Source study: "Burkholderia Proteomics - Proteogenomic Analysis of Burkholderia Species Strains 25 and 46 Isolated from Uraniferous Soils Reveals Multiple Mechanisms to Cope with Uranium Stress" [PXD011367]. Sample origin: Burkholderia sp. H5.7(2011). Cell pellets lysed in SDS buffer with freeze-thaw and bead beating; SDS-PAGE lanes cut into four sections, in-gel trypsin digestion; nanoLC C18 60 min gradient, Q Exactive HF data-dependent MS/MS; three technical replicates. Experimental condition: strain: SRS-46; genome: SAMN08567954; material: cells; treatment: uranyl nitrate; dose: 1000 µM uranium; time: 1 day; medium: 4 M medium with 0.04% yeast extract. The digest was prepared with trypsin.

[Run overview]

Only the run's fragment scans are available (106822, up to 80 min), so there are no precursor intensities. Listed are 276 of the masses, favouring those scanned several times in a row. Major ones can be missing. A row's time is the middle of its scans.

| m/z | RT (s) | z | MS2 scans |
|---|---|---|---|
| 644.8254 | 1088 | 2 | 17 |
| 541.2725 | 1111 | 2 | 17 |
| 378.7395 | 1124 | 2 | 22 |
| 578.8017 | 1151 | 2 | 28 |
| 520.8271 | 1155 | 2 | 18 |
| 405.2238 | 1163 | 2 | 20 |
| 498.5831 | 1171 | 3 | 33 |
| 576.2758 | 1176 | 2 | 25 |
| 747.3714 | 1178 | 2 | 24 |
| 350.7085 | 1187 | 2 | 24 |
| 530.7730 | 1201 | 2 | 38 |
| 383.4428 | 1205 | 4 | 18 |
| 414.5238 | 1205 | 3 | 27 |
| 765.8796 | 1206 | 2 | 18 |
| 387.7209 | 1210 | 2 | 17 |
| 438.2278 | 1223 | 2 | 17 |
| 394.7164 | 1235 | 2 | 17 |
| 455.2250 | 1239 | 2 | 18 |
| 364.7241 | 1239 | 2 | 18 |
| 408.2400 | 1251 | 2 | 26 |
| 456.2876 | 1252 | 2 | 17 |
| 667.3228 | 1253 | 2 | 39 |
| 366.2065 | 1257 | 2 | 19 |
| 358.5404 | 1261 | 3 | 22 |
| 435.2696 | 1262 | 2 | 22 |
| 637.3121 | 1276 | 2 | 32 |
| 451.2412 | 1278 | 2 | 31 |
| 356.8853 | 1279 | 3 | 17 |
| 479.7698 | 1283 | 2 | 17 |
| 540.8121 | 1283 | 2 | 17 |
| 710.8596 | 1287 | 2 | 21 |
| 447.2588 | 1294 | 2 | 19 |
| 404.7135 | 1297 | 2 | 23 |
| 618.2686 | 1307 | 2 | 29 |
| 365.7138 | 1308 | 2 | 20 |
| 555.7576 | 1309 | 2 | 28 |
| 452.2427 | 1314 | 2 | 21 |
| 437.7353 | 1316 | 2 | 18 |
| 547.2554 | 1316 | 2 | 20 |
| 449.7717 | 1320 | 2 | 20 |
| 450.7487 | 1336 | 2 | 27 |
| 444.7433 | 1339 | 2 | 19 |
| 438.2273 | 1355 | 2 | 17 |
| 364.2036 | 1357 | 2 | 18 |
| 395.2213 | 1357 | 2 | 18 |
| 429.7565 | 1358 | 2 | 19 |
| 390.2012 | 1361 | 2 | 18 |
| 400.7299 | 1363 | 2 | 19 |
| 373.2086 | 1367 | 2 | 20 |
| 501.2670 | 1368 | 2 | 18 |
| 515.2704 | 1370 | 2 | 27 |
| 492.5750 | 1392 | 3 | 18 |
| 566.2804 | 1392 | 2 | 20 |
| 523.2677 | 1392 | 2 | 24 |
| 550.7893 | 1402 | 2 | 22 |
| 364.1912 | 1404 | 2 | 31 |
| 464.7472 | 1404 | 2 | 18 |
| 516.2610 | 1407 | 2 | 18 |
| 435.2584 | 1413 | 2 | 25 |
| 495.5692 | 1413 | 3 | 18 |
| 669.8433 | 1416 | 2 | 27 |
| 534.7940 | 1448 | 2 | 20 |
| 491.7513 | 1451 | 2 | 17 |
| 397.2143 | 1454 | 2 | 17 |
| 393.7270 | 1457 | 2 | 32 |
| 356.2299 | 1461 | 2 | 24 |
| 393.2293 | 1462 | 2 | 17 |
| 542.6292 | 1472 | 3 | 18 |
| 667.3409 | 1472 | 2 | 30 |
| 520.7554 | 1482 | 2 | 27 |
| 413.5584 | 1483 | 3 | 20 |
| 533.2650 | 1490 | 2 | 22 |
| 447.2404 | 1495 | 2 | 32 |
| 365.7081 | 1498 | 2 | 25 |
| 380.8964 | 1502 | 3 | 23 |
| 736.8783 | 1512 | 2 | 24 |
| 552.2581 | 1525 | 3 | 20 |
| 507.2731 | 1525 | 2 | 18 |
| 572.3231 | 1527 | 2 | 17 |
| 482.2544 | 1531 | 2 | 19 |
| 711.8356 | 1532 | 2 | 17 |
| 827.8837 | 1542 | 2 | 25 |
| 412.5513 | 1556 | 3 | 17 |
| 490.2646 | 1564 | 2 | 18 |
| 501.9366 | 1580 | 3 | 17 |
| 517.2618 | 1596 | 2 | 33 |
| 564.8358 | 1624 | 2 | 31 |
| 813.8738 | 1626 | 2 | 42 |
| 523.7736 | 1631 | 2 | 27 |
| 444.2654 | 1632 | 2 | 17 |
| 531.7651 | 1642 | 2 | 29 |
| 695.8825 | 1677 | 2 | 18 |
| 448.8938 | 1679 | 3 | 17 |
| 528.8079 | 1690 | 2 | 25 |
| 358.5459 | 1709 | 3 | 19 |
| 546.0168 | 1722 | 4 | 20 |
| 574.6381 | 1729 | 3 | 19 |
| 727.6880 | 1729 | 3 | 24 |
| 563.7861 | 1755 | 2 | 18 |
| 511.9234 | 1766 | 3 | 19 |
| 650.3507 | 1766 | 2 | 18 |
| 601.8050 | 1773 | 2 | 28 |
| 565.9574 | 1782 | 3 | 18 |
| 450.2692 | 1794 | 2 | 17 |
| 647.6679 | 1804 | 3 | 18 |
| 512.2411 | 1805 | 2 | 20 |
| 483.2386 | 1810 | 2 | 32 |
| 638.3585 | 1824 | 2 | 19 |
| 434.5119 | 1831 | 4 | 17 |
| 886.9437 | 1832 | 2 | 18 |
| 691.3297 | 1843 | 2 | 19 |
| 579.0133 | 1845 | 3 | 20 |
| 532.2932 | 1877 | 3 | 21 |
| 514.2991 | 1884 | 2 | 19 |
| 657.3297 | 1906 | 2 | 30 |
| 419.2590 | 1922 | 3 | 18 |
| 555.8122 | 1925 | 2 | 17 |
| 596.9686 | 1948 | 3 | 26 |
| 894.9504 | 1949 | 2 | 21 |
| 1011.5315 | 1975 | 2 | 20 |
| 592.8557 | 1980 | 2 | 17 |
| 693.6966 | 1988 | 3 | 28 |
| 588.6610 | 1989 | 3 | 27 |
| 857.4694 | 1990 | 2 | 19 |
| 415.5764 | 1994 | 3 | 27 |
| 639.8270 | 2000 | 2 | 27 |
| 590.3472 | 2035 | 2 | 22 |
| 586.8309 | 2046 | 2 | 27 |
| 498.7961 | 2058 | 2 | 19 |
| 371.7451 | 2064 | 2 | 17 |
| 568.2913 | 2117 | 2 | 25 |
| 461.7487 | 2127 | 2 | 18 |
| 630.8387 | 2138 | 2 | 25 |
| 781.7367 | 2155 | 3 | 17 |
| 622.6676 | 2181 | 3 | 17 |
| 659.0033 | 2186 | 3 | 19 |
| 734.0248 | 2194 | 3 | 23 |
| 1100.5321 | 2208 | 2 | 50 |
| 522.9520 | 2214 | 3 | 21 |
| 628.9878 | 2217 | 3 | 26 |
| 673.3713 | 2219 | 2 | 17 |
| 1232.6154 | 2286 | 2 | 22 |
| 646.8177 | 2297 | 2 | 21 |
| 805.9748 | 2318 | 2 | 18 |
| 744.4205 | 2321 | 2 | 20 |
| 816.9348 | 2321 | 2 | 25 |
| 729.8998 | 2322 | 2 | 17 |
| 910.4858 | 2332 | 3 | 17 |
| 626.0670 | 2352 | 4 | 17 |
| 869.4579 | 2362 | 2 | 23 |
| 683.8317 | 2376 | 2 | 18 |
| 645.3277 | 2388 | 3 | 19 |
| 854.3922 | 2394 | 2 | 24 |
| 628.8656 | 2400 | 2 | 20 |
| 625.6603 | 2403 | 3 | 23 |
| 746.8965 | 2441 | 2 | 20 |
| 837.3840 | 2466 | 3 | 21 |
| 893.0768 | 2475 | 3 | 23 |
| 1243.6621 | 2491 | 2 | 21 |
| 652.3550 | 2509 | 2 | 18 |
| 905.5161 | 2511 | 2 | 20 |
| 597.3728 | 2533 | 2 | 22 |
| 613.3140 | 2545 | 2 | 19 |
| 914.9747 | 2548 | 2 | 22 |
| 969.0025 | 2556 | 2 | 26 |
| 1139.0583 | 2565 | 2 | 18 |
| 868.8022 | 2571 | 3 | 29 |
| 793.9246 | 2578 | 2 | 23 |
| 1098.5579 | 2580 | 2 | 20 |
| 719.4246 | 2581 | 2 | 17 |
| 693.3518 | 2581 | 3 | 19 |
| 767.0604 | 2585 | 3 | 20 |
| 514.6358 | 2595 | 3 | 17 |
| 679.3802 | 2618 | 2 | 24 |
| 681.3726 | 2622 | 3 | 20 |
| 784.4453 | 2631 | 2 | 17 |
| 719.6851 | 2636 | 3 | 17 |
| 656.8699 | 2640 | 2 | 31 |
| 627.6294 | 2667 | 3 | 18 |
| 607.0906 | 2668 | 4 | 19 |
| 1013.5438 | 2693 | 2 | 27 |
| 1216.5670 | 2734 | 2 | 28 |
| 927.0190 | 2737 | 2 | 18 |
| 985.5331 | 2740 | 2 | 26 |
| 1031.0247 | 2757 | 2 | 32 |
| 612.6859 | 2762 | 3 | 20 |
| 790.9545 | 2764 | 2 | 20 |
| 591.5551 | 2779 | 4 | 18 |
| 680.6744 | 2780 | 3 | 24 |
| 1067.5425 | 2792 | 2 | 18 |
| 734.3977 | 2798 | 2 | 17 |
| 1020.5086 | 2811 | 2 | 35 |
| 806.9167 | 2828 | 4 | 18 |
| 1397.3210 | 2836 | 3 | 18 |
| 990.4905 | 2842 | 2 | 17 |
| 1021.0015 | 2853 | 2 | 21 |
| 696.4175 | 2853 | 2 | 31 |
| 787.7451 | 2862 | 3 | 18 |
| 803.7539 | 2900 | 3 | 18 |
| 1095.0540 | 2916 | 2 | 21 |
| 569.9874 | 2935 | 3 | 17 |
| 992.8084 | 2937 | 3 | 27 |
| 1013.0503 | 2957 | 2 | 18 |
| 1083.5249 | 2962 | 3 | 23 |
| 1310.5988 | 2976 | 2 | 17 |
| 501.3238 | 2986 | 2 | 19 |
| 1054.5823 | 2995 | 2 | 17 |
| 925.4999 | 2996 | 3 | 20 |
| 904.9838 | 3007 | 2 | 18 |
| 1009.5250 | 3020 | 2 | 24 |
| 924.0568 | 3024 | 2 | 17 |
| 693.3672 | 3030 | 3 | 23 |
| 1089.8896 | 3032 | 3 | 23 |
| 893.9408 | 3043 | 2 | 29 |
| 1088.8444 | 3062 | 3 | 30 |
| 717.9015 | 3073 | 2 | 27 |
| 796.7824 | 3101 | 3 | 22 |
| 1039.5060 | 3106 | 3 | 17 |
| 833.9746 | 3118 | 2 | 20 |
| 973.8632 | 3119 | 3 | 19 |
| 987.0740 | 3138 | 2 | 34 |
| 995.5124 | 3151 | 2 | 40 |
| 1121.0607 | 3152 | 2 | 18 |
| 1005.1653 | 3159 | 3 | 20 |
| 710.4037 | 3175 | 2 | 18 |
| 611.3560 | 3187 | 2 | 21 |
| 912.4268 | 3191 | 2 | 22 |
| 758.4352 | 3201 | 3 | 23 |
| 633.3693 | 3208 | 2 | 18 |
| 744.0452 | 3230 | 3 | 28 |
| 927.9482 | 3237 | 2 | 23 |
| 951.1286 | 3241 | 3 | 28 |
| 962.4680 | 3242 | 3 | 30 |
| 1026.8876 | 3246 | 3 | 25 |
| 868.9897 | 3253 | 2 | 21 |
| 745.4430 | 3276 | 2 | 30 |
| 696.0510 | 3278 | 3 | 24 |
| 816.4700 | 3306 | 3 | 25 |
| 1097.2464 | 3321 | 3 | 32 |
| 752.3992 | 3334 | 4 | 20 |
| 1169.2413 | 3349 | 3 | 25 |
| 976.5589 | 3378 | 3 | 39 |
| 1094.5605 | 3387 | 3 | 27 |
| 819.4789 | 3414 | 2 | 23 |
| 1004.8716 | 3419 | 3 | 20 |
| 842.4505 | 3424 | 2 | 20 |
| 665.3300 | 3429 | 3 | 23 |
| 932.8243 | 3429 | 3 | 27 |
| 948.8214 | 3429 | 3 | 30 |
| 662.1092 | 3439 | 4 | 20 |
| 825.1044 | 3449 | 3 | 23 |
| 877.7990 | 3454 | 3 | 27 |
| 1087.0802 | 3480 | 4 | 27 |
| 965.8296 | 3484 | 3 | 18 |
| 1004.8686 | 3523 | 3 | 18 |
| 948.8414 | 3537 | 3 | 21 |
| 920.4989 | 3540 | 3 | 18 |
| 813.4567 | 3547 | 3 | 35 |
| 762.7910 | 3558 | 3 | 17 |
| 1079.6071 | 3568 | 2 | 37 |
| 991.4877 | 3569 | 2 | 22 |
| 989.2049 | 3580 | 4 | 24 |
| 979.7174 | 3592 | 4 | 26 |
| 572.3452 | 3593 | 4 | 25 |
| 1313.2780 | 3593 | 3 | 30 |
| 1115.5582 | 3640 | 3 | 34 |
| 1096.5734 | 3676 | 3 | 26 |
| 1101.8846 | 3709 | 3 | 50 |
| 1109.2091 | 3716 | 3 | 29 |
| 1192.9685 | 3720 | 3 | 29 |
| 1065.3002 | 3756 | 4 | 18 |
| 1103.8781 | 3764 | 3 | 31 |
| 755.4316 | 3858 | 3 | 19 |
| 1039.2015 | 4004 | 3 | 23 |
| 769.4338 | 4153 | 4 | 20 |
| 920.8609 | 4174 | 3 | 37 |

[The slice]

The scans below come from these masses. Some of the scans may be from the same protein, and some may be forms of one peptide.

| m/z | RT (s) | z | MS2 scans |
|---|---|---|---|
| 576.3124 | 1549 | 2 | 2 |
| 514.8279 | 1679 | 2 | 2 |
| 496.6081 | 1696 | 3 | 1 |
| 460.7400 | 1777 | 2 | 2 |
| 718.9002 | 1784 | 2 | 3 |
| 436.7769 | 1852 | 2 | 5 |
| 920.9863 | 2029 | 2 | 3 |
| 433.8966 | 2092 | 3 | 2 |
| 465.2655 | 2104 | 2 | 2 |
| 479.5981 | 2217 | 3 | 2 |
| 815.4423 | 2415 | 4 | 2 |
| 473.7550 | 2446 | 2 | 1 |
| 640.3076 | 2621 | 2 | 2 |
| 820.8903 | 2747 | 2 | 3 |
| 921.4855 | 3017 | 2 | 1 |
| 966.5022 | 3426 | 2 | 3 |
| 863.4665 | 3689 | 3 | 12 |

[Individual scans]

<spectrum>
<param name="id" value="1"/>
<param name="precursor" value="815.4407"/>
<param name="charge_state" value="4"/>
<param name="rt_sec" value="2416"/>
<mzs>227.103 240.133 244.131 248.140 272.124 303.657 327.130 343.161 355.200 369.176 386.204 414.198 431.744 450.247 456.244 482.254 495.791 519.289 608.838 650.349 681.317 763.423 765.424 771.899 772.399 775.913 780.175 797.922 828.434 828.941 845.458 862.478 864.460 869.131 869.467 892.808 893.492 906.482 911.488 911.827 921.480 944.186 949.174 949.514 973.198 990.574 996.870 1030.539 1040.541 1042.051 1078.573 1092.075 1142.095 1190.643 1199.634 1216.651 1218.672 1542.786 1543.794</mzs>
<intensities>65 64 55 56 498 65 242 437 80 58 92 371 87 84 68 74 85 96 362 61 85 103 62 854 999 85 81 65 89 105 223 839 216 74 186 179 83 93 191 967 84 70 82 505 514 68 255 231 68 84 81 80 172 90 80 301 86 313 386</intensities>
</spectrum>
Peptide matches:
1. AAEAALGAAHITVNKNAIPNDPEKPFVTSGVR | strong, 90%
What each peak is: y5 = 519.289, y7 = 765.424, y8 = 862.478, y8++ = 431.744, y9 = 990.574, y9++ = 495.791, y11++ = 608.838, y14 = 1542.786, y14++ = 771.899, y15++ = 828.434, y19++ = 1042.051, y26+++ = 911.488, y27+++ = 949.174, b3 = 272.124, b4 = 343.161, b5 = 414.198, y8-NH3 = 845.458, y11-NH3 = 1199.634, a3 = 244.131, a5 = 386.204, int PE = 227.103, int PND = 327.130, int PEK = 355.200, int PNDPEK = 681.317, y14++ iso1 = 772.399, y15++ iso1 = 828.941, y14 iso1 = 1543.794

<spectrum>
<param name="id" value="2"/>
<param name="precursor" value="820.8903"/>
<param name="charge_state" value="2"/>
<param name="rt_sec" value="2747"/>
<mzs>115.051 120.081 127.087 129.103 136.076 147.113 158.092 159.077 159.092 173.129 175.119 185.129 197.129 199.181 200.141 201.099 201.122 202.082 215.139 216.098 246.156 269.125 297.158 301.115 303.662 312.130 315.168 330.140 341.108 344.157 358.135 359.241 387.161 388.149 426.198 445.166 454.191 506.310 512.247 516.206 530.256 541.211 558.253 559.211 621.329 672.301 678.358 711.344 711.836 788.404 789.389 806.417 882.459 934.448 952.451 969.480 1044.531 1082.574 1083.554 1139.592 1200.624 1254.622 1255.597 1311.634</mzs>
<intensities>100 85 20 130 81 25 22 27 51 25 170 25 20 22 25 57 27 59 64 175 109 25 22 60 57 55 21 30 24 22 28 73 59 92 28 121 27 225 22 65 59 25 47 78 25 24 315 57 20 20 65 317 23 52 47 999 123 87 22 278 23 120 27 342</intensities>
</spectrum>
Peptide matches: not identified

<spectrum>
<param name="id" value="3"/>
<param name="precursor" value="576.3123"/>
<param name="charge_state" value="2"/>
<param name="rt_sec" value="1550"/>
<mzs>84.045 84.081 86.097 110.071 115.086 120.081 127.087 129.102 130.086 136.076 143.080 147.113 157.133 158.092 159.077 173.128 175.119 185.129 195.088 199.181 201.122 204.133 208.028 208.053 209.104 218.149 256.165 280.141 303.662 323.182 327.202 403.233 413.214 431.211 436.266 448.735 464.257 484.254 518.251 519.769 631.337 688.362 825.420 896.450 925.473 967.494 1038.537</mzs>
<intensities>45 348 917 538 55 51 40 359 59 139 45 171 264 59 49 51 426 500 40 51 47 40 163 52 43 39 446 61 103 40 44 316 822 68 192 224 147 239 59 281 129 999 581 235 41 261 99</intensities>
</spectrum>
Peptide matches:
1. IAAAHGLDVER | very strong, 99%
What each peak is: y1 = 175.119, y3 = 403.233, y4 = 518.251, y5 = 631.337, y6 = 688.362, y7 = 825.420, y7++ = 413.214, y8 = 896.450, y8++ = 448.735, y9 = 967.494, y9++ = 484.254, y10 = 1038.537, y10++ = 519.769, b2 = 185.129, b3 = 256.165, b4 = 327.202, b5 = 464.257, y1-NH3 = 158.092, a2 = 157.133, a5 = 436.266, int AA-CO = 115.086, int AA = 143.080, int HG = 195.088, int AH = 209.104, int AAH = 280.141, immonium E-H2O = 84.045, immonium L/I = 86.097, immonium H = 110.071

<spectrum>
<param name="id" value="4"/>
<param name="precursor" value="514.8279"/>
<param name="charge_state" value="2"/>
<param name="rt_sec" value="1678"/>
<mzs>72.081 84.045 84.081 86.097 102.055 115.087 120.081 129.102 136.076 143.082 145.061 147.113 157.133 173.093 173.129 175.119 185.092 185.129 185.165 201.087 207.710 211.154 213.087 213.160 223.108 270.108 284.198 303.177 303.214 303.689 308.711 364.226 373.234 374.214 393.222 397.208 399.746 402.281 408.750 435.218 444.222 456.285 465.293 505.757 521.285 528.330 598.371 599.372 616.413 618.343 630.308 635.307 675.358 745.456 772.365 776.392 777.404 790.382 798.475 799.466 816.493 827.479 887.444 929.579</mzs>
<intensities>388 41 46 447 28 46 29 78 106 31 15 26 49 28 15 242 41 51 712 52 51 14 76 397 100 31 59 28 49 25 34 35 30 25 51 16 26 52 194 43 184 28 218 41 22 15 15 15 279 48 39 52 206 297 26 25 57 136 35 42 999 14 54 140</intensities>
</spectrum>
Peptide matches:
1. VLAETLVKR | very strong, 99%
What each peak is: y1 = 175.119, y2 = 303.214, y3 = 402.281, y5 = 616.413, y5++ = 308.711, y6 = 745.456, y6++ = 373.234, y7 = 816.493, y7++ = 408.750, y8 = 929.579, y8++ = 465.293, b2 = 213.160, b3 = 284.198, y6-H2O++ = 364.226, y7-H2O = 798.475, y7-NH3 = 799.466, y7-H2O++ = 399.746, y8-H2O++ = 456.285, a2 = 185.165, int LA-CO = 157.133, int AE-CO = 173.093, int LA = 185.129, int AE = 201.087, immonium V = 72.081, immonium E-H2O = 84.045, immonium K-NH3 = 84.081, immonium L/I = 86.097, immonium E = 102.055
Probable co-eluting peptide: AAPDGPFAGAR (2+), giving b2 = 143.082, y3 = 303.177, y4 = 374.214, y5 = 521.285, y7 = 675.358, y8 = 790.382

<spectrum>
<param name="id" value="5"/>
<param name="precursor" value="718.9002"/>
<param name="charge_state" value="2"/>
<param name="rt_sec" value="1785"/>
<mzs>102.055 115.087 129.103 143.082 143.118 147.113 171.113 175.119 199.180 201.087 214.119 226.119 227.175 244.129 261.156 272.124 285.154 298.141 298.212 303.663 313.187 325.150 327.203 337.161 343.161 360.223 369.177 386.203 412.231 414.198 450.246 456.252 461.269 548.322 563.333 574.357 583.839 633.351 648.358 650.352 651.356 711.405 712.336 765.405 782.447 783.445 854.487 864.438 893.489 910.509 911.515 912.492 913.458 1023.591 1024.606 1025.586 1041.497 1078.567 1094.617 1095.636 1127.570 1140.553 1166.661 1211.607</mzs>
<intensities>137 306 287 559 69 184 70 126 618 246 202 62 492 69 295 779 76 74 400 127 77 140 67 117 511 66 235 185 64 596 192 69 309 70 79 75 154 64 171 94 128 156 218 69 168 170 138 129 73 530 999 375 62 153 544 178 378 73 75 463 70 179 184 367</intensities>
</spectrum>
Relative to scan 1, the neutral mass is about 1821.95 Da lighter. The peaks in common include scan 1's b3, b4 and b5.
Peptide matches:
1. AAEAALGAAHITVNK | very strong, 99%
What each peak is: y1 = 147.113, y2 = 261.156, y3 = 360.223, y4 = 461.269, y5 = 574.357, y6 = 711.405, y7 = 782.447, y9 = 910.509, y10 = 1023.591, y11 = 1094.617, b2 = 143.082, b3 = 272.124, b4 = 343.161, b5 = 414.198, y1-H2O = 129.103, y9-NH3 = 893.489, b4-H2O = 325.150, a2 = 115.087, a3 = 244.129, a5 = 386.203, int AALG = 313.187, int GAAH = 337.161, immonium E = 102.055, y7 iso1 = 783.445

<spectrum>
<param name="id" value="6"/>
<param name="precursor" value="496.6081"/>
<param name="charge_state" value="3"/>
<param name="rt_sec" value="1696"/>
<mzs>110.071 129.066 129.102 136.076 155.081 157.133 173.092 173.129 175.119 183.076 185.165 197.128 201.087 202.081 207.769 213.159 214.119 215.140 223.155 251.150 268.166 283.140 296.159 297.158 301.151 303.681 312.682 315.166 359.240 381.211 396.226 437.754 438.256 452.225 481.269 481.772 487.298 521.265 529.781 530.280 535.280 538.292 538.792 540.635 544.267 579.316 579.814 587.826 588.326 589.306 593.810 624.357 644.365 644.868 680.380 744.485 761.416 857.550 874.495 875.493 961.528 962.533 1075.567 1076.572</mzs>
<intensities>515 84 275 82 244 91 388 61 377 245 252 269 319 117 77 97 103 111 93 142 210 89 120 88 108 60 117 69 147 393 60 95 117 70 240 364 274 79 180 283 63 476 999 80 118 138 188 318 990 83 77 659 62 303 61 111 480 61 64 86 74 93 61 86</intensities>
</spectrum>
Peptide matches:
1. EAIVNSIHHQAIR | very strong, 99%
What each peak is: y1 = 175.119, y3 = 359.240, y4 = 487.298, y5 = 624.357, y5++ = 312.682, y6 = 761.416, y6++ = 381.211, y7 = 874.495, y7++ = 437.754, y8 = 961.528, y8++ = 481.269, y9 = 1075.567, y9++ = 538.292, y10++ = 587.826, y11++ = 644.365, b2 = 201.087, y9-NH3++ = 529.781, y10-NH3++ = 579.316, b2-H2O = 183.076, b3-H2O = 296.159, a2 = 173.092, int IV-CO = 185.165, int NS = 202.081, int IV = 213.159, int VN = 214.119, int IH-CO = 223.155, int IH = 251.150, int VNS-H2O = 283.140, int NSI-H2O = 297.158, int VNS = 301.151, int NSI = 315.166, int NSIH = 452.225, immonium H = 110.071, y10-NH3++ iso1 = 579.814

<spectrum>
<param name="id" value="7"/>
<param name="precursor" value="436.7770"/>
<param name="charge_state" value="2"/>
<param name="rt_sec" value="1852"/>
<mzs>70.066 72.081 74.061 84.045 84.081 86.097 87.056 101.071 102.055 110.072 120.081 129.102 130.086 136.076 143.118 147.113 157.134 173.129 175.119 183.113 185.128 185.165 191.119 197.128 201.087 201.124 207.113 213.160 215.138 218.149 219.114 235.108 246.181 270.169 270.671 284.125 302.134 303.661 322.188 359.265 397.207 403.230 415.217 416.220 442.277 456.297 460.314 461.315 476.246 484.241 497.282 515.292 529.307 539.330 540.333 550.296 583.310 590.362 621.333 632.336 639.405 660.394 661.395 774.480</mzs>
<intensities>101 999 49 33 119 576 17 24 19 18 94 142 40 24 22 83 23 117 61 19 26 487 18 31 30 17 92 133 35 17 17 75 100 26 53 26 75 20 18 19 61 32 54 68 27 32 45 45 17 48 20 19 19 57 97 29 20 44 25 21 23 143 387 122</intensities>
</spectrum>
Relative to scan 4, this peptide measures about 156.10 Da lighter. The peaks in common include scan 4's b2. Moved by the same mass: scan 4's y2 to 147.113 (y1 here), y3 to 246.181 (y2 here), y5 to 460.314 (y4 here), y7 to 660.394 (y6 here).
Peptide matches:
1. VLAETLVK | strong, 95%
What each peak is: y1 = 147.113, y2 = 246.181, y3 = 359.265, y4 = 460.314, y6 = 660.394, b2 = 213.160, y1-H2O = 129.102, y1-NH3 = 130.086, y6-NH3++ = 322.188, a2 = 185.165, int LA-CO = 157.134, int LA = 185.128, int TL-H2O = 197.128, int AE = 201.087, int TL = 215.138, int AET-H2O = 284.125, int AET = 302.134, int LAET = 415.217, immonium V = 72.081, immonium T = 74.061, immonium E-H2O = 84.045, immonium K-NH3 = 84.081, immonium L/I = 86.097, immonium E = 102.055

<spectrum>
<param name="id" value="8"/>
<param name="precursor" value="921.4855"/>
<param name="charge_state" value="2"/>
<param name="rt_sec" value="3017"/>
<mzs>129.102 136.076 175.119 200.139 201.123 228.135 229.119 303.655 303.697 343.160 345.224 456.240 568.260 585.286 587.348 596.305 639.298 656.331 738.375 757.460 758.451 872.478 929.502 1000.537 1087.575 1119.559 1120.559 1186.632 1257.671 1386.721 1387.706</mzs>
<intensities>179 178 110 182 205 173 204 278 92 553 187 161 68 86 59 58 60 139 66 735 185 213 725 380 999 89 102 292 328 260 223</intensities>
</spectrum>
Peptide matches:
1. DLNIEAVSAGDGIIEGIR | very strong, 99%
What each peak is: y1 = 175.119, y3 = 345.224, y5 = 587.348, y7 = 757.460, y8 = 872.478, y9 = 929.502, y10 = 1000.537, y11 = 1087.575, y12 = 1186.632, y13 = 1257.671, y14 = 1386.721, b2 = 229.119, b3 = 343.160, b4 = 456.240, b5 = 585.286, b6 = 656.331, b5-NH3 = 568.260, b6-NH3 = 639.298, b7-NH3 = 738.375, a2 = 201.123, int LN-CO = 200.139, int LN = 228.135

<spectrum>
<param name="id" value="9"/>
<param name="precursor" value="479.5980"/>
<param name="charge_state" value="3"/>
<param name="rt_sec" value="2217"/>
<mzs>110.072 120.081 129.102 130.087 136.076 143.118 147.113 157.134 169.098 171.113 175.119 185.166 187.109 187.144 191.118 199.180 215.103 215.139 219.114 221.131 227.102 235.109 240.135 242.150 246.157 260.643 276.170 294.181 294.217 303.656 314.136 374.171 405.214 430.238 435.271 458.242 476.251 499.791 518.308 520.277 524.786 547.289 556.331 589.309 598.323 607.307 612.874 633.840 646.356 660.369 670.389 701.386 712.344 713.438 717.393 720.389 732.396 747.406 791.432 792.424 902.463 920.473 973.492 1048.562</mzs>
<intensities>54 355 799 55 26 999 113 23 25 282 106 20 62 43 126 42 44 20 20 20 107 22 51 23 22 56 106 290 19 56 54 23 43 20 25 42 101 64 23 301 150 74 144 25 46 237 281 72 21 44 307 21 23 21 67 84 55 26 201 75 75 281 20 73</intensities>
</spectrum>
Peptide matches:
1. AVAFKEALSPEFK | very strong, 99%
What each peak is: y1 = 147.113, y2 = 294.181, y4 = 520.277, y4++ = 260.643, y5 = 607.307, y6 = 720.389, y7 = 791.432, y8 = 920.473, y9 = 1048.562, y9++ = 524.786, y10++ = 598.323, y11++ = 633.840, b2 = 171.113, b3 = 242.150, b6 = 646.356, b7 = 717.393, y1-H2O = 129.102, y1-NH3 = 130.087, y2-H2O = 276.170, y3-H2O = 405.214, y8-H2O = 902.463, a2 = 143.118, int AF-CO = 191.118, int AF = 219.114, int PE = 227.102, int SPE = 314.136, int PEF = 374.171, int AFKE = 476.251, immonium F = 120.081

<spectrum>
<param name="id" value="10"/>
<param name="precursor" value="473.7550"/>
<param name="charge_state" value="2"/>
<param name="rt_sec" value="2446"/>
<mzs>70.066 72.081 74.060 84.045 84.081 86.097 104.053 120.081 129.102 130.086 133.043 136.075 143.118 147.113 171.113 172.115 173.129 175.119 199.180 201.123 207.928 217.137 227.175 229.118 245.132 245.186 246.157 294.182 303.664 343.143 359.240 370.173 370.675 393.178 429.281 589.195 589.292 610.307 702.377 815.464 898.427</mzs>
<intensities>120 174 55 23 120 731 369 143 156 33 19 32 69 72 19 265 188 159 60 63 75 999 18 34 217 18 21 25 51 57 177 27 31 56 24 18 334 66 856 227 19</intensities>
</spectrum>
Peptide matches:
1. MLLDDLAR | very strong, 99%
What each peak is: y1 = 175.119, y2 = 246.157, y3 = 359.240, y5 = 589.292, y6 = 702.377, y7 = 815.464, b2 = 245.132, a2 = 217.137, int LL-CO = 199.180, int LD-CO = 201.123, int LL = 227.175, int LD = 229.118, immonium L/I = 86.097, immonium M = 104.053

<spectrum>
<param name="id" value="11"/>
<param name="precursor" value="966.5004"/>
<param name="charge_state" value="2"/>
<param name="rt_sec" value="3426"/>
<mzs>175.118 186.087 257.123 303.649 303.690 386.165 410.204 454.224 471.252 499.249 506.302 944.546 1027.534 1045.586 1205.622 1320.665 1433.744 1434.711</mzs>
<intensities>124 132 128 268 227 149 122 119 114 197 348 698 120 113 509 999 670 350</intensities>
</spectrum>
Peptide matches:
1. AGGAELLDC[Carbamidomethyl]TPLLDAFLR | very strong, 99%
What each peak is: y1 = 175.118, y4 = 506.302, y8 = 944.546, y9 = 1045.586, y10 = 1205.622, y11 = 1320.665, y12 = 1433.744, b3 = 186.087, b4 = 257.123, b5 = 386.165, b6 = 499.249, a6 = 471.252

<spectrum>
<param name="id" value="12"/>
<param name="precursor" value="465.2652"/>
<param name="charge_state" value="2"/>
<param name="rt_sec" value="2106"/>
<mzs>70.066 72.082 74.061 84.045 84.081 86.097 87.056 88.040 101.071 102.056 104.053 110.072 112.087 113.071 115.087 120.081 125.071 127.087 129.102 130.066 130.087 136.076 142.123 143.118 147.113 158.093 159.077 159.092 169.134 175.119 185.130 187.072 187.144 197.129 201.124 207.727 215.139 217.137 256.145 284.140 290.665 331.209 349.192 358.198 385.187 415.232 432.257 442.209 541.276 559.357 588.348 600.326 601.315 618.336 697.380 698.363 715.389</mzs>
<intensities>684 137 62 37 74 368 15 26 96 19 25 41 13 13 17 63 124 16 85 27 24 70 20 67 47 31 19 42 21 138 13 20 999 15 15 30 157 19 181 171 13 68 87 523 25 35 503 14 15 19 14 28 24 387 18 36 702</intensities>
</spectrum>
Peptide matches:
1. TLPWTGVR | very strong, 99%
What each peak is: y1 = 175.119, y3 = 331.209, y4 = 432.257, y5 = 618.336, y6 = 715.389, y6++ = 358.198, b2 = 215.139, y1-NH3 = 158.093, y4-NH3 = 415.232, y5-H2O = 600.326, y5-NH3 = 601.315, y6-H2O = 697.380, y6-NH3 = 698.363, y6-H2O++ = 349.192, b2-H2O = 197.129, a1 = 74.061, a2 = 187.144, int TG = 159.077, int PW-CO = 256.145, int PW = 284.140, int PWT = 385.187, int PWTG = 442.209, int PWTGV = 541.276, immonium P = 70.066, immonium V = 72.082, immonium L/I = 86.097, immonium R-NH3 = 112.087, immonium W = 159.092

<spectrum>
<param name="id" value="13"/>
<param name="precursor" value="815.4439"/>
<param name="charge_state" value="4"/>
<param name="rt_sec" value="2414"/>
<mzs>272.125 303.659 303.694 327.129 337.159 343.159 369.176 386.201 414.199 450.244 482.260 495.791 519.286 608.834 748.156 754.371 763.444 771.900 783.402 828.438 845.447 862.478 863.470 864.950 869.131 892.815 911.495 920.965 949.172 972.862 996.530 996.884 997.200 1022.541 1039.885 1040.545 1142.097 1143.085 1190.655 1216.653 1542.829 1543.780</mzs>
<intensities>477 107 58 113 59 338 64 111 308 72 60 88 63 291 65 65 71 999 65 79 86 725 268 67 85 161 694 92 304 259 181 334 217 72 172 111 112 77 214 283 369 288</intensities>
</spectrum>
The same precursor as scan 1 and at about the same time. Recurring here: scan 1's y5, y8, y9++, y11++, y14++, y15++, y26+++ and y27+++.
Peptide matches:
1. AAEAALGAAHITVNKNAIPNDPEKPFVTSGVR | strong, 90%
What each peak is: y5 = 519.286, y8 = 862.478, y9++ = 495.791, y11 = 1216.653, y11++ = 608.834, y14++ = 771.900, y15++ = 828.438, y17++ = 920.965, y21++ = 1142.097, y26+++ = 911.495, y27+++ = 949.172, y28+++ = 972.862, y29+++ = 996.530, b3 = 272.125, b4 = 343.159, b5 = 414.199, b31++ = 1542.829, y8-NH3 = 845.447, a5 = 386.201, int PND = 327.129, int GAAH = 337.159

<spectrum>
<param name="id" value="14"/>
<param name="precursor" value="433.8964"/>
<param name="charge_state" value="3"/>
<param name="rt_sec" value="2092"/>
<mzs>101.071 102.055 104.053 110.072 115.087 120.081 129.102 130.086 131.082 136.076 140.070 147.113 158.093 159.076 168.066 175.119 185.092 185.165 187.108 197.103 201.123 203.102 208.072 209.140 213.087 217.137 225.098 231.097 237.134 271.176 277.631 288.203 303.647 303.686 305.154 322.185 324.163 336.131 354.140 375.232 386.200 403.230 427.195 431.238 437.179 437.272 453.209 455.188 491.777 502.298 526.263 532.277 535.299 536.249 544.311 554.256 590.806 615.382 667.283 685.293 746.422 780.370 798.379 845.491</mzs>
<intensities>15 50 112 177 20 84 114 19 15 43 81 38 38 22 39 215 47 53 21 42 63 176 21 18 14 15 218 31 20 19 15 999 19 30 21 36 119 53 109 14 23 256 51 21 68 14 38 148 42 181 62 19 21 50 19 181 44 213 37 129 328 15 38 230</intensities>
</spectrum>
Peptide matches:
1. TESHVMLVDLR | very strong, 99%
What each peak is: y1 = 175.119, y2 = 288.203, y3 = 403.230, y4 = 502.298, y5 = 615.382, y6 = 746.422, y7 = 845.491, y8++ = 491.777, y9++ = 535.299, b2 = 231.097, b4 = 455.188, b5 = 554.256, b5++ = 277.631, b6 = 685.293, b7 = 798.379, y1-NH3 = 158.093, y2-NH3 = 271.176, y3-NH3 = 386.200, y10-H2O++ = 590.806, b2-H2O = 213.087, b4-H2O = 437.179, b5-H2O = 536.249, b6-H2O = 667.283, b7-H2O = 780.370, a2 = 203.102, a4 = 427.195, a5 = 526.263, int SH-CO = 197.103, int HV-CO = 209.140, int SH = 225.098, int HV = 237.134, int SHV = 324.163, int ESH-H2O = 336.131, int ESH = 354.140, int ESHV = 453.209, immonium E = 102.055, immonium M = 104.053, immonium H = 110.072

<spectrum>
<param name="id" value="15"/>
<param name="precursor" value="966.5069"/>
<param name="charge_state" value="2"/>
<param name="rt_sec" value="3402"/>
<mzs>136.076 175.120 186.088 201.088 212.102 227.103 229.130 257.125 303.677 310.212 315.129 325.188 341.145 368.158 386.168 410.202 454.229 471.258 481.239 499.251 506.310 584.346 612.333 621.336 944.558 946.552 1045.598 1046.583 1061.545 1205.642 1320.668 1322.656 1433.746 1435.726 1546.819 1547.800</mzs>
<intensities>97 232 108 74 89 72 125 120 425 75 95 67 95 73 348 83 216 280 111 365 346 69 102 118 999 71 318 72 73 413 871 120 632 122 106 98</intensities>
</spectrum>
The same precursor as scan 11 and at about the same time. Shared peaks include scan 11's b6, y1, y4, y8, y9, y10, y11 and y12.
Peptide matches:
1. AGGAELLDC[Carbamidomethyl]TPLLDAFLR | strong, 90%
What each peak is: y1 = 175.120, y4 = 506.310, y5 = 621.336, y8 = 944.558, y9 = 1045.598, y10 = 1205.642, y11 = 1320.668, y12 = 1433.746, y13 = 1546.819, b3 = 186.088, b4 = 257.125, b5 = 386.168, b6 = 499.251, b7 = 612.333, b5-H2O = 368.158, b6-H2O = 481.239, a4 = 229.130, a6 = 471.258, int AE = 201.088, int GGAE = 315.129

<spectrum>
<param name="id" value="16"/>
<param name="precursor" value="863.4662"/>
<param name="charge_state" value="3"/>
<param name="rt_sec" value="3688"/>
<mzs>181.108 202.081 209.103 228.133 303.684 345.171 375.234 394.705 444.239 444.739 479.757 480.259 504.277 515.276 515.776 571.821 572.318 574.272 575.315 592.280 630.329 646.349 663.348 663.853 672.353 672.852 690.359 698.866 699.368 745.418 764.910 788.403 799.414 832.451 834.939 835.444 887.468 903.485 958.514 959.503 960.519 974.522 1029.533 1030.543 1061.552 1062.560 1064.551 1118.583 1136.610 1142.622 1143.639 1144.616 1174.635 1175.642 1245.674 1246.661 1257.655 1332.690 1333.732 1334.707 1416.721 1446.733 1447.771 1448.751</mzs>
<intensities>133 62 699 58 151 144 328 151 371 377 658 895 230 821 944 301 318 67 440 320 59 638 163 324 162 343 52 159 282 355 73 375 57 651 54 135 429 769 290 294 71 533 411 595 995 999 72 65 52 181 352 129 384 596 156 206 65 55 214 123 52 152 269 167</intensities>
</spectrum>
Peptide matches: unassigned

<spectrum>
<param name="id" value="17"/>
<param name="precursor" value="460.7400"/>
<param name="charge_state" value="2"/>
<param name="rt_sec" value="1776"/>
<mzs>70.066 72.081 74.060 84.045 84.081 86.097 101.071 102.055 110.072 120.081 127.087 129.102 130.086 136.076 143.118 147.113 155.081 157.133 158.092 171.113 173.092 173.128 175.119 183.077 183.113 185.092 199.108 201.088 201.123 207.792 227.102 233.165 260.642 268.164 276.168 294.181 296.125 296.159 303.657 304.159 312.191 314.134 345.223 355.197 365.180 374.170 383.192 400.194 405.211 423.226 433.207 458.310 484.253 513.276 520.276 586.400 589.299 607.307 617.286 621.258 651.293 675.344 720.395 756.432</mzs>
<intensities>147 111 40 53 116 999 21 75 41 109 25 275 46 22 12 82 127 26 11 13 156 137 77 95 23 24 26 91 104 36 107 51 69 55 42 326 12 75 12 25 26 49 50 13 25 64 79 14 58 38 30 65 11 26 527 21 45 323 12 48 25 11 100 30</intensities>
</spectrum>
Relative to scan 9, this peptide measures about 516.31 Da lighter. The peaks in common include scan 9's y1, y2, y4, y4++, y5 and y6. Moved by the same mass: scan 9's b7 to 201.088 (b2 here).
Peptide matches:
1. EALSPEFK | very strong, 99%
What each peak is: y1 = 147.113, y2 = 294.181, y3 = 423.226, y4 = 520.276, y4++ = 260.642, y5 = 607.307, y5++ = 304.159, y6 = 720.395, b2 = 201.088, y1-H2O = 129.102, y1-NH3 = 130.086, y3-H2O = 405.211, y5-H2O = 589.299, b2-H2O = 183.077, b3-H2O = 296.159, b4-H2O = 383.192, a1 = 102.055, a2 = 173.092, int LS-CO = 173.128, int LS-H2O = 183.113, int SP = 185.092, int PE-CO = 199.108, int LS = 201.123, int PE = 227.102, int SPE-H2O = 296.125, int SPE = 314.134, int PEF = 374.170, immonium P = 70.066, immonium E-H2O = 84.045, immonium K-NH3 = 84.081, immonium L/I = 86.097, immonium F = 120.081
Probable co-eluting peptide: RYGEDTAKIIGR (3+), giving y1 = 175.119, y3 = 345.223, y4 = 458.310, y5 = 586.400, b5 = 621.258

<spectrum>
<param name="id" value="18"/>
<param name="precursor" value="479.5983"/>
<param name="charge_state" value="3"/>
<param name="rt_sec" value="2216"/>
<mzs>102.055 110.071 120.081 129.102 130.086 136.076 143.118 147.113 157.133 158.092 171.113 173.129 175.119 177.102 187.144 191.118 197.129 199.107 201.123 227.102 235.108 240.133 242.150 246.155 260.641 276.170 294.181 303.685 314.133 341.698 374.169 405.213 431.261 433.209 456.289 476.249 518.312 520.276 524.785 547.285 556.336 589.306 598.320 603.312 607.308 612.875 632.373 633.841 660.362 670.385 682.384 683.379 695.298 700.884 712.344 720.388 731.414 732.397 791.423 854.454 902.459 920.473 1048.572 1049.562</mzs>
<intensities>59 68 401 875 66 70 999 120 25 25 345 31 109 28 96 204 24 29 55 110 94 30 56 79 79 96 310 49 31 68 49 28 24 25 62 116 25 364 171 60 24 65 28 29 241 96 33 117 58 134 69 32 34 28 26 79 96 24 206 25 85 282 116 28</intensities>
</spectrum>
The same precursor as scan 9 and at about the same time. Recurring here: scan 9's y5, y6, y7, y8, y9, y9++, y10++ and y11++.
Peptide matches:
1. AVAFKEALSPEFK | very strong, 99%
What each peak is: y1 = 147.113, y2 = 294.181, y4 = 520.276, y4++ = 260.641, y5 = 607.308, y6 = 720.388, y7 = 791.423, y8 = 920.473, y9 = 1048.572, y9++ = 524.785, y10++ = 598.320, y11++ = 633.841, y12++ = 683.379, b2 = 171.113, b3 = 242.150, y1-H2O = 129.102, y1-NH3 = 130.086, y2-H2O = 276.170, y3-H2O = 405.213, y5-H2O = 589.306, y8-H2O = 902.459, a2 = 143.118, int LS-CO = 173.129, int PE-CO = 199.107, int LS = 201.123, int PE = 227.102, int SPE = 314.133, int PEF = 374.169, int AFKE = 476.249, immonium E = 102.055, immonium F = 120.081

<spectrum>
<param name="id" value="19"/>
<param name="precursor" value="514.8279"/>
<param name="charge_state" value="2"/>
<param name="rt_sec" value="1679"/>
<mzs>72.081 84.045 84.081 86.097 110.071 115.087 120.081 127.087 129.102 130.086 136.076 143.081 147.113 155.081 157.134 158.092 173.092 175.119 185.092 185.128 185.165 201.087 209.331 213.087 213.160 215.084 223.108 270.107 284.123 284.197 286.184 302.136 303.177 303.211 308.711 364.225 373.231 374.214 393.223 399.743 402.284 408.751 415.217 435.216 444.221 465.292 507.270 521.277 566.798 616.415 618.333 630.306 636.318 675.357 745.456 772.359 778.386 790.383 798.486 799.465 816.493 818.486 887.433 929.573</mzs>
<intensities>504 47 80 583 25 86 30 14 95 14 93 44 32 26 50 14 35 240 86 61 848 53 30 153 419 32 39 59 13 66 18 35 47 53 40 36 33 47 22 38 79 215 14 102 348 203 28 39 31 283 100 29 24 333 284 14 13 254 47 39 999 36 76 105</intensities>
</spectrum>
The same precursor as scan 4 and at about the same time. Recurring here: that scan's y5, y5++, y6, y6++, y7, y7++, y8 and y8++.
Peptide matches:
1. VLAETLVKR | very strong, 99%
What each peak is: y1 = 175.119, y2 = 303.211, y3 = 402.284, y5 = 616.415, y5++ = 308.711, y6 = 745.456, y6++ = 373.231, y7 = 816.493, y7++ = 408.751, y8 = 929.573, y8++ = 465.292, b2 = 213.160, b3 = 284.197, y1-NH3 = 158.092, y2-NH3 = 286.184, y6-H2O++ = 364.225, y7-H2O = 798.486, y7-NH3 = 799.465, y7-H2O++ = 399.743, a2 = 185.165, int LA-CO = 157.134, int AE-CO = 173.092, int LA = 185.128, int AE = 201.087, int AET-H2O = 284.123, int AET = 302.136, int LAET = 415.217, immonium V = 72.081, immonium E-H2O = 84.045, immonium K-NH3 = 84.081, immonium L/I = 86.097
Probable co-eluting peptide: AAPDGPFAGAR (2+), giving b2 = 143.081, y3 = 303.177, y4 = 374.214, y6 = 618.333, y7 = 675.357, y8 = 790.383, y9 = 887.433

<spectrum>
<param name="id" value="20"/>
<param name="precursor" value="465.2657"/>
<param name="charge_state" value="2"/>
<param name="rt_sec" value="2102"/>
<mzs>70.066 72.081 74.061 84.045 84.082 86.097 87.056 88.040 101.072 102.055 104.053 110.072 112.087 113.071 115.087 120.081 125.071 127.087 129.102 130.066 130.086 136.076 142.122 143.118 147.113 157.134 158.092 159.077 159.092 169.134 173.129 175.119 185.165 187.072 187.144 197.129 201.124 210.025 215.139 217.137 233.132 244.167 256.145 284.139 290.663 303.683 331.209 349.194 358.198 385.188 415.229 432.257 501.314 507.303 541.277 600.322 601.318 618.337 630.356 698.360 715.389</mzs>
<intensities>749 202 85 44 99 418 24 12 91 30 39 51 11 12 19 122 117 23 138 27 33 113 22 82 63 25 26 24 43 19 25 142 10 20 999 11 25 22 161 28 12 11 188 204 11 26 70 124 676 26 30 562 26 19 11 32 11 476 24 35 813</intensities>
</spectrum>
The same precursor as scan 12 and at about the same time. The peaks in common include scan 12's b2, y1, y3, y4, y5, y6 and y6++.
Peptide matches:
1. TLPWTGVR | very strong, 99%
What each peak is: y1 = 175.119, y3 = 331.209, y4 = 432.257, y5 = 618.337, y6 = 715.389, y6++ = 358.198, b2 = 215.139, y1-NH3 = 158.092, y4-NH3 = 415.229, y5-H2O = 600.322, y6-NH3 = 698.360, y6-H2O++ = 349.194, b2-H2O = 197.129, a1 = 74.061, a2 = 187.144, int TG = 159.077, int PW-CO = 256.145, int PW = 284.139, int PWT = 385.188, int PWTGV = 541.277, immonium P = 70.066, immonium V = 72.081, immonium L/I = 86.097, immonium R-NH3 = 112.087, immonium W = 159.092

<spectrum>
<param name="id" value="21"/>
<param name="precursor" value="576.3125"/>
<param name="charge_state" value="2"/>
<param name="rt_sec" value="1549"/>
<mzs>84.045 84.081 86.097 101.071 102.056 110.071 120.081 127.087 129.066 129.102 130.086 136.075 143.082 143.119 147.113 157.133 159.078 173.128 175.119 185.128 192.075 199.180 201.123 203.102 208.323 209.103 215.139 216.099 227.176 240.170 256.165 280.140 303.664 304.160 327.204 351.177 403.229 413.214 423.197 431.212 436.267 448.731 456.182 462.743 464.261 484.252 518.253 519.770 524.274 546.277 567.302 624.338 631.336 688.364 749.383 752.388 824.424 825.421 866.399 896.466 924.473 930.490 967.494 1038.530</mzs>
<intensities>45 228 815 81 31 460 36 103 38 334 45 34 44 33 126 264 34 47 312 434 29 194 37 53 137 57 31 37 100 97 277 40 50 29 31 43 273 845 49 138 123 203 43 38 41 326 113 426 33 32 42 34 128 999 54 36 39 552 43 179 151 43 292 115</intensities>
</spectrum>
Same precursor as scan 3 and at about the same time. The peaks in common include scan 3's y7, y7++, y8, y8++, y9, y9++, y10 and y10++.
Peptide matches:
1. IAAAHGLDVER | very strong, 99%
What each peak is: y1 = 175.119, y2 = 304.160, y3 = 403.229, y4 = 518.253, y5 = 631.336, y6 = 688.364, y7 = 825.421, y7++ = 413.214, y8 = 896.466, y8++ = 448.731, y9 = 967.494, y9++ = 484.252, y10 = 1038.530, y10++ = 519.770, b2 = 185.128, b3 = 256.165, b4 = 327.204, b5 = 464.261, a2 = 157.133, a5 = 436.267, p-H2O++ = 567.302, int AA = 143.082, int AH = 209.103, int AAH = 280.140, int AAAH = 351.177, int HGLD = 423.197, immonium E-H2O = 84.045, immonium L/I = 86.097, immonium E = 102.056, immonium H = 110.071

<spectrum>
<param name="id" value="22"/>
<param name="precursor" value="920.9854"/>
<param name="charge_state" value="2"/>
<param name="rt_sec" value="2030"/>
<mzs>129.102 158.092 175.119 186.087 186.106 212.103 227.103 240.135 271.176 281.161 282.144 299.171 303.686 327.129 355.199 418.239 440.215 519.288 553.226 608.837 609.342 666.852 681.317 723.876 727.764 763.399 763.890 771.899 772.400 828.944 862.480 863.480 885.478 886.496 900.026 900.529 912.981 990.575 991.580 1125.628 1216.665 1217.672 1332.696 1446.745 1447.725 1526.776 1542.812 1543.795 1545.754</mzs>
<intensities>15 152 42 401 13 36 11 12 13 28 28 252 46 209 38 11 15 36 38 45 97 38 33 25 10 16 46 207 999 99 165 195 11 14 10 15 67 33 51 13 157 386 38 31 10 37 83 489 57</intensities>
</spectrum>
Compared with scan 1, the neutral mass is about 1417.78 Da lighter. Shared peaks include that scan's y5, y8, y9, y11++ and y14++.
Peptide matches:
1. NAIPNDPEKPFVTSGVR | very strong, 99%
What each peak is: y1 = 175.119, y4 = 418.239, y5 = 519.288, y8 = 862.480, y9 = 990.575, y11 = 1216.665, y11++ = 608.837, y14++ = 771.899, b2 = 186.087, b3 = 299.171, b3-H2O = 281.161, b3-NH3 = 282.144, a2 = 158.092, a3 = 271.176, int PND = 327.129, int PEK = 355.199, int IPND = 440.215, int PNDPE = 553.226, int PNDPEK = 681.317

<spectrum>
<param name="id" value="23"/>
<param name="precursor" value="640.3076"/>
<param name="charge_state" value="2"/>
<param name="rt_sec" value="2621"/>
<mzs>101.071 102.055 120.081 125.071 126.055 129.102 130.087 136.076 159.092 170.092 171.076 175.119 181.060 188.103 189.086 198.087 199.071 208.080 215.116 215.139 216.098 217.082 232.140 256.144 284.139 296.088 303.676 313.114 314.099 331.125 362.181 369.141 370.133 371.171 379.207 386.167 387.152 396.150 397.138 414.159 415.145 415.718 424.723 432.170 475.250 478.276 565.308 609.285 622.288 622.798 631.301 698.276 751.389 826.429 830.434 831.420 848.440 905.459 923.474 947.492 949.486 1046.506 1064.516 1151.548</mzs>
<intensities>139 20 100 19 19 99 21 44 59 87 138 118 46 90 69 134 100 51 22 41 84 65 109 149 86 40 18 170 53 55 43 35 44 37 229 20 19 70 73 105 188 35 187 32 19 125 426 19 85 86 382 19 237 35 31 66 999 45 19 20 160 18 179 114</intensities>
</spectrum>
Peptide matches:
1. QSDTPWSVFGR | very strong, 99%
What each peak is: y1 = 175.119, y2 = 232.140, y3 = 379.207, y4 = 478.276, y5 = 565.308, y6 = 751.389, y7 = 848.440, y7++ = 424.723, y8 = 949.486, y8++ = 475.250, y9 = 1064.516, y10 = 1151.548, b2 = 216.098, b3 = 331.125, b4 = 432.170, y2-NH3 = 215.116, y3-NH3 = 362.181, y7-H2O = 830.434, y7-NH3 = 831.420, y7-H2O++ = 415.718, y9-H2O = 1046.506, b2-H2O = 198.087, b2-NH3 = 199.071, b3-H2O = 313.114, b3-NH3 = 314.099, b4-H2O = 414.159, b4-NH3 = 415.145, b6-NH3 = 698.276, a1 = 101.071, a2 = 188.103, p-H2O++ = 631.301, int DT-CO = 189.086, int DT = 217.082, int PW-CO = 256.144, int PW = 284.139, int PWS = 371.171, immonium F = 120.081, immonium W = 159.092

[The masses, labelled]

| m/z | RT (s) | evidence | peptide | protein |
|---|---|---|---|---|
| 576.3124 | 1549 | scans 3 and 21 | IAAAHGLDVER | mgsA |
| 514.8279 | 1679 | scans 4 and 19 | VLAETLVKR | glyA |
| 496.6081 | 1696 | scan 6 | EAIVNSIHHQAIR | Glutamine amidotransferase (A0A107F8B3) |
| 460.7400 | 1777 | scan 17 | EALSPEFK | glyA |
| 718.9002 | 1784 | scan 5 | AAEAALGAAHITVNK | glyA |
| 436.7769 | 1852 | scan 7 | VLAETLVK | glyA |
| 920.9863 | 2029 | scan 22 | NAIPNDPEKPFVTSGVR | glyA |
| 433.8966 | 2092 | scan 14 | TESHVMLVDLR | glyA |
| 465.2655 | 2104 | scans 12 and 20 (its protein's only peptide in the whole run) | TLPWTGVR | EVE domain-containing protein (A0AAW3MRG0) (rests on one peptide) |
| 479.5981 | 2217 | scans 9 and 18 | AVAFKEALSPEFK | glyA |
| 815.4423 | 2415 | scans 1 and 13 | AAEAALGAAHITVNKNAIPNDPEKPFVTSGVR | glyA |
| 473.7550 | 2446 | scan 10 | MLLDDLAR | mgsA |
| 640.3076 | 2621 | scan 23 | QSDTPWSVFGR | Glutamine amidotransferase (A0A107F8B3) |
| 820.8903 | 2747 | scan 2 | unlabelled | - |
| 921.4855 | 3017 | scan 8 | DLNIEAVSAGDGIIEGIR | Glutamine amidotransferase (A0A107F8B3) |
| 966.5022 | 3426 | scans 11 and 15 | AGGAELLDC[Carbamidomethyl]TPLLDAFLR | Glutamine amidotransferase (A0A107F8B3) |
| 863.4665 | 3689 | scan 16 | unlabelled | - |

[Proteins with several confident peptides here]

- Scans 1, 4, 5, 7, 9, 13, 14, 17, 18, 19 and 22: 8 peptides of Serine hydroxymethyltransferase (glyA, A0A1B4LK67, Burkholderia ubonensis). These scans cover residues 271-283, 295-303, 312-322 and 330-361 of its 415 residues.
- Scans 3, 10 and 21: 2 peptides of Methylglyoxal synthase (mgsA, A0AA88Z519, Burkholderia cepacia). These scans cover residues 44-54 and 117-124 of its 130 residues.
- Scans 6, 8, 11, 15 and 23: 4 peptides of Glutamine amidotransferase (WL73_25880, A0A107F8B3, Burkholderia ubonensis). These scans cover residues 117-127, 326-338, 343-360 and 379-396 of its 403 residues.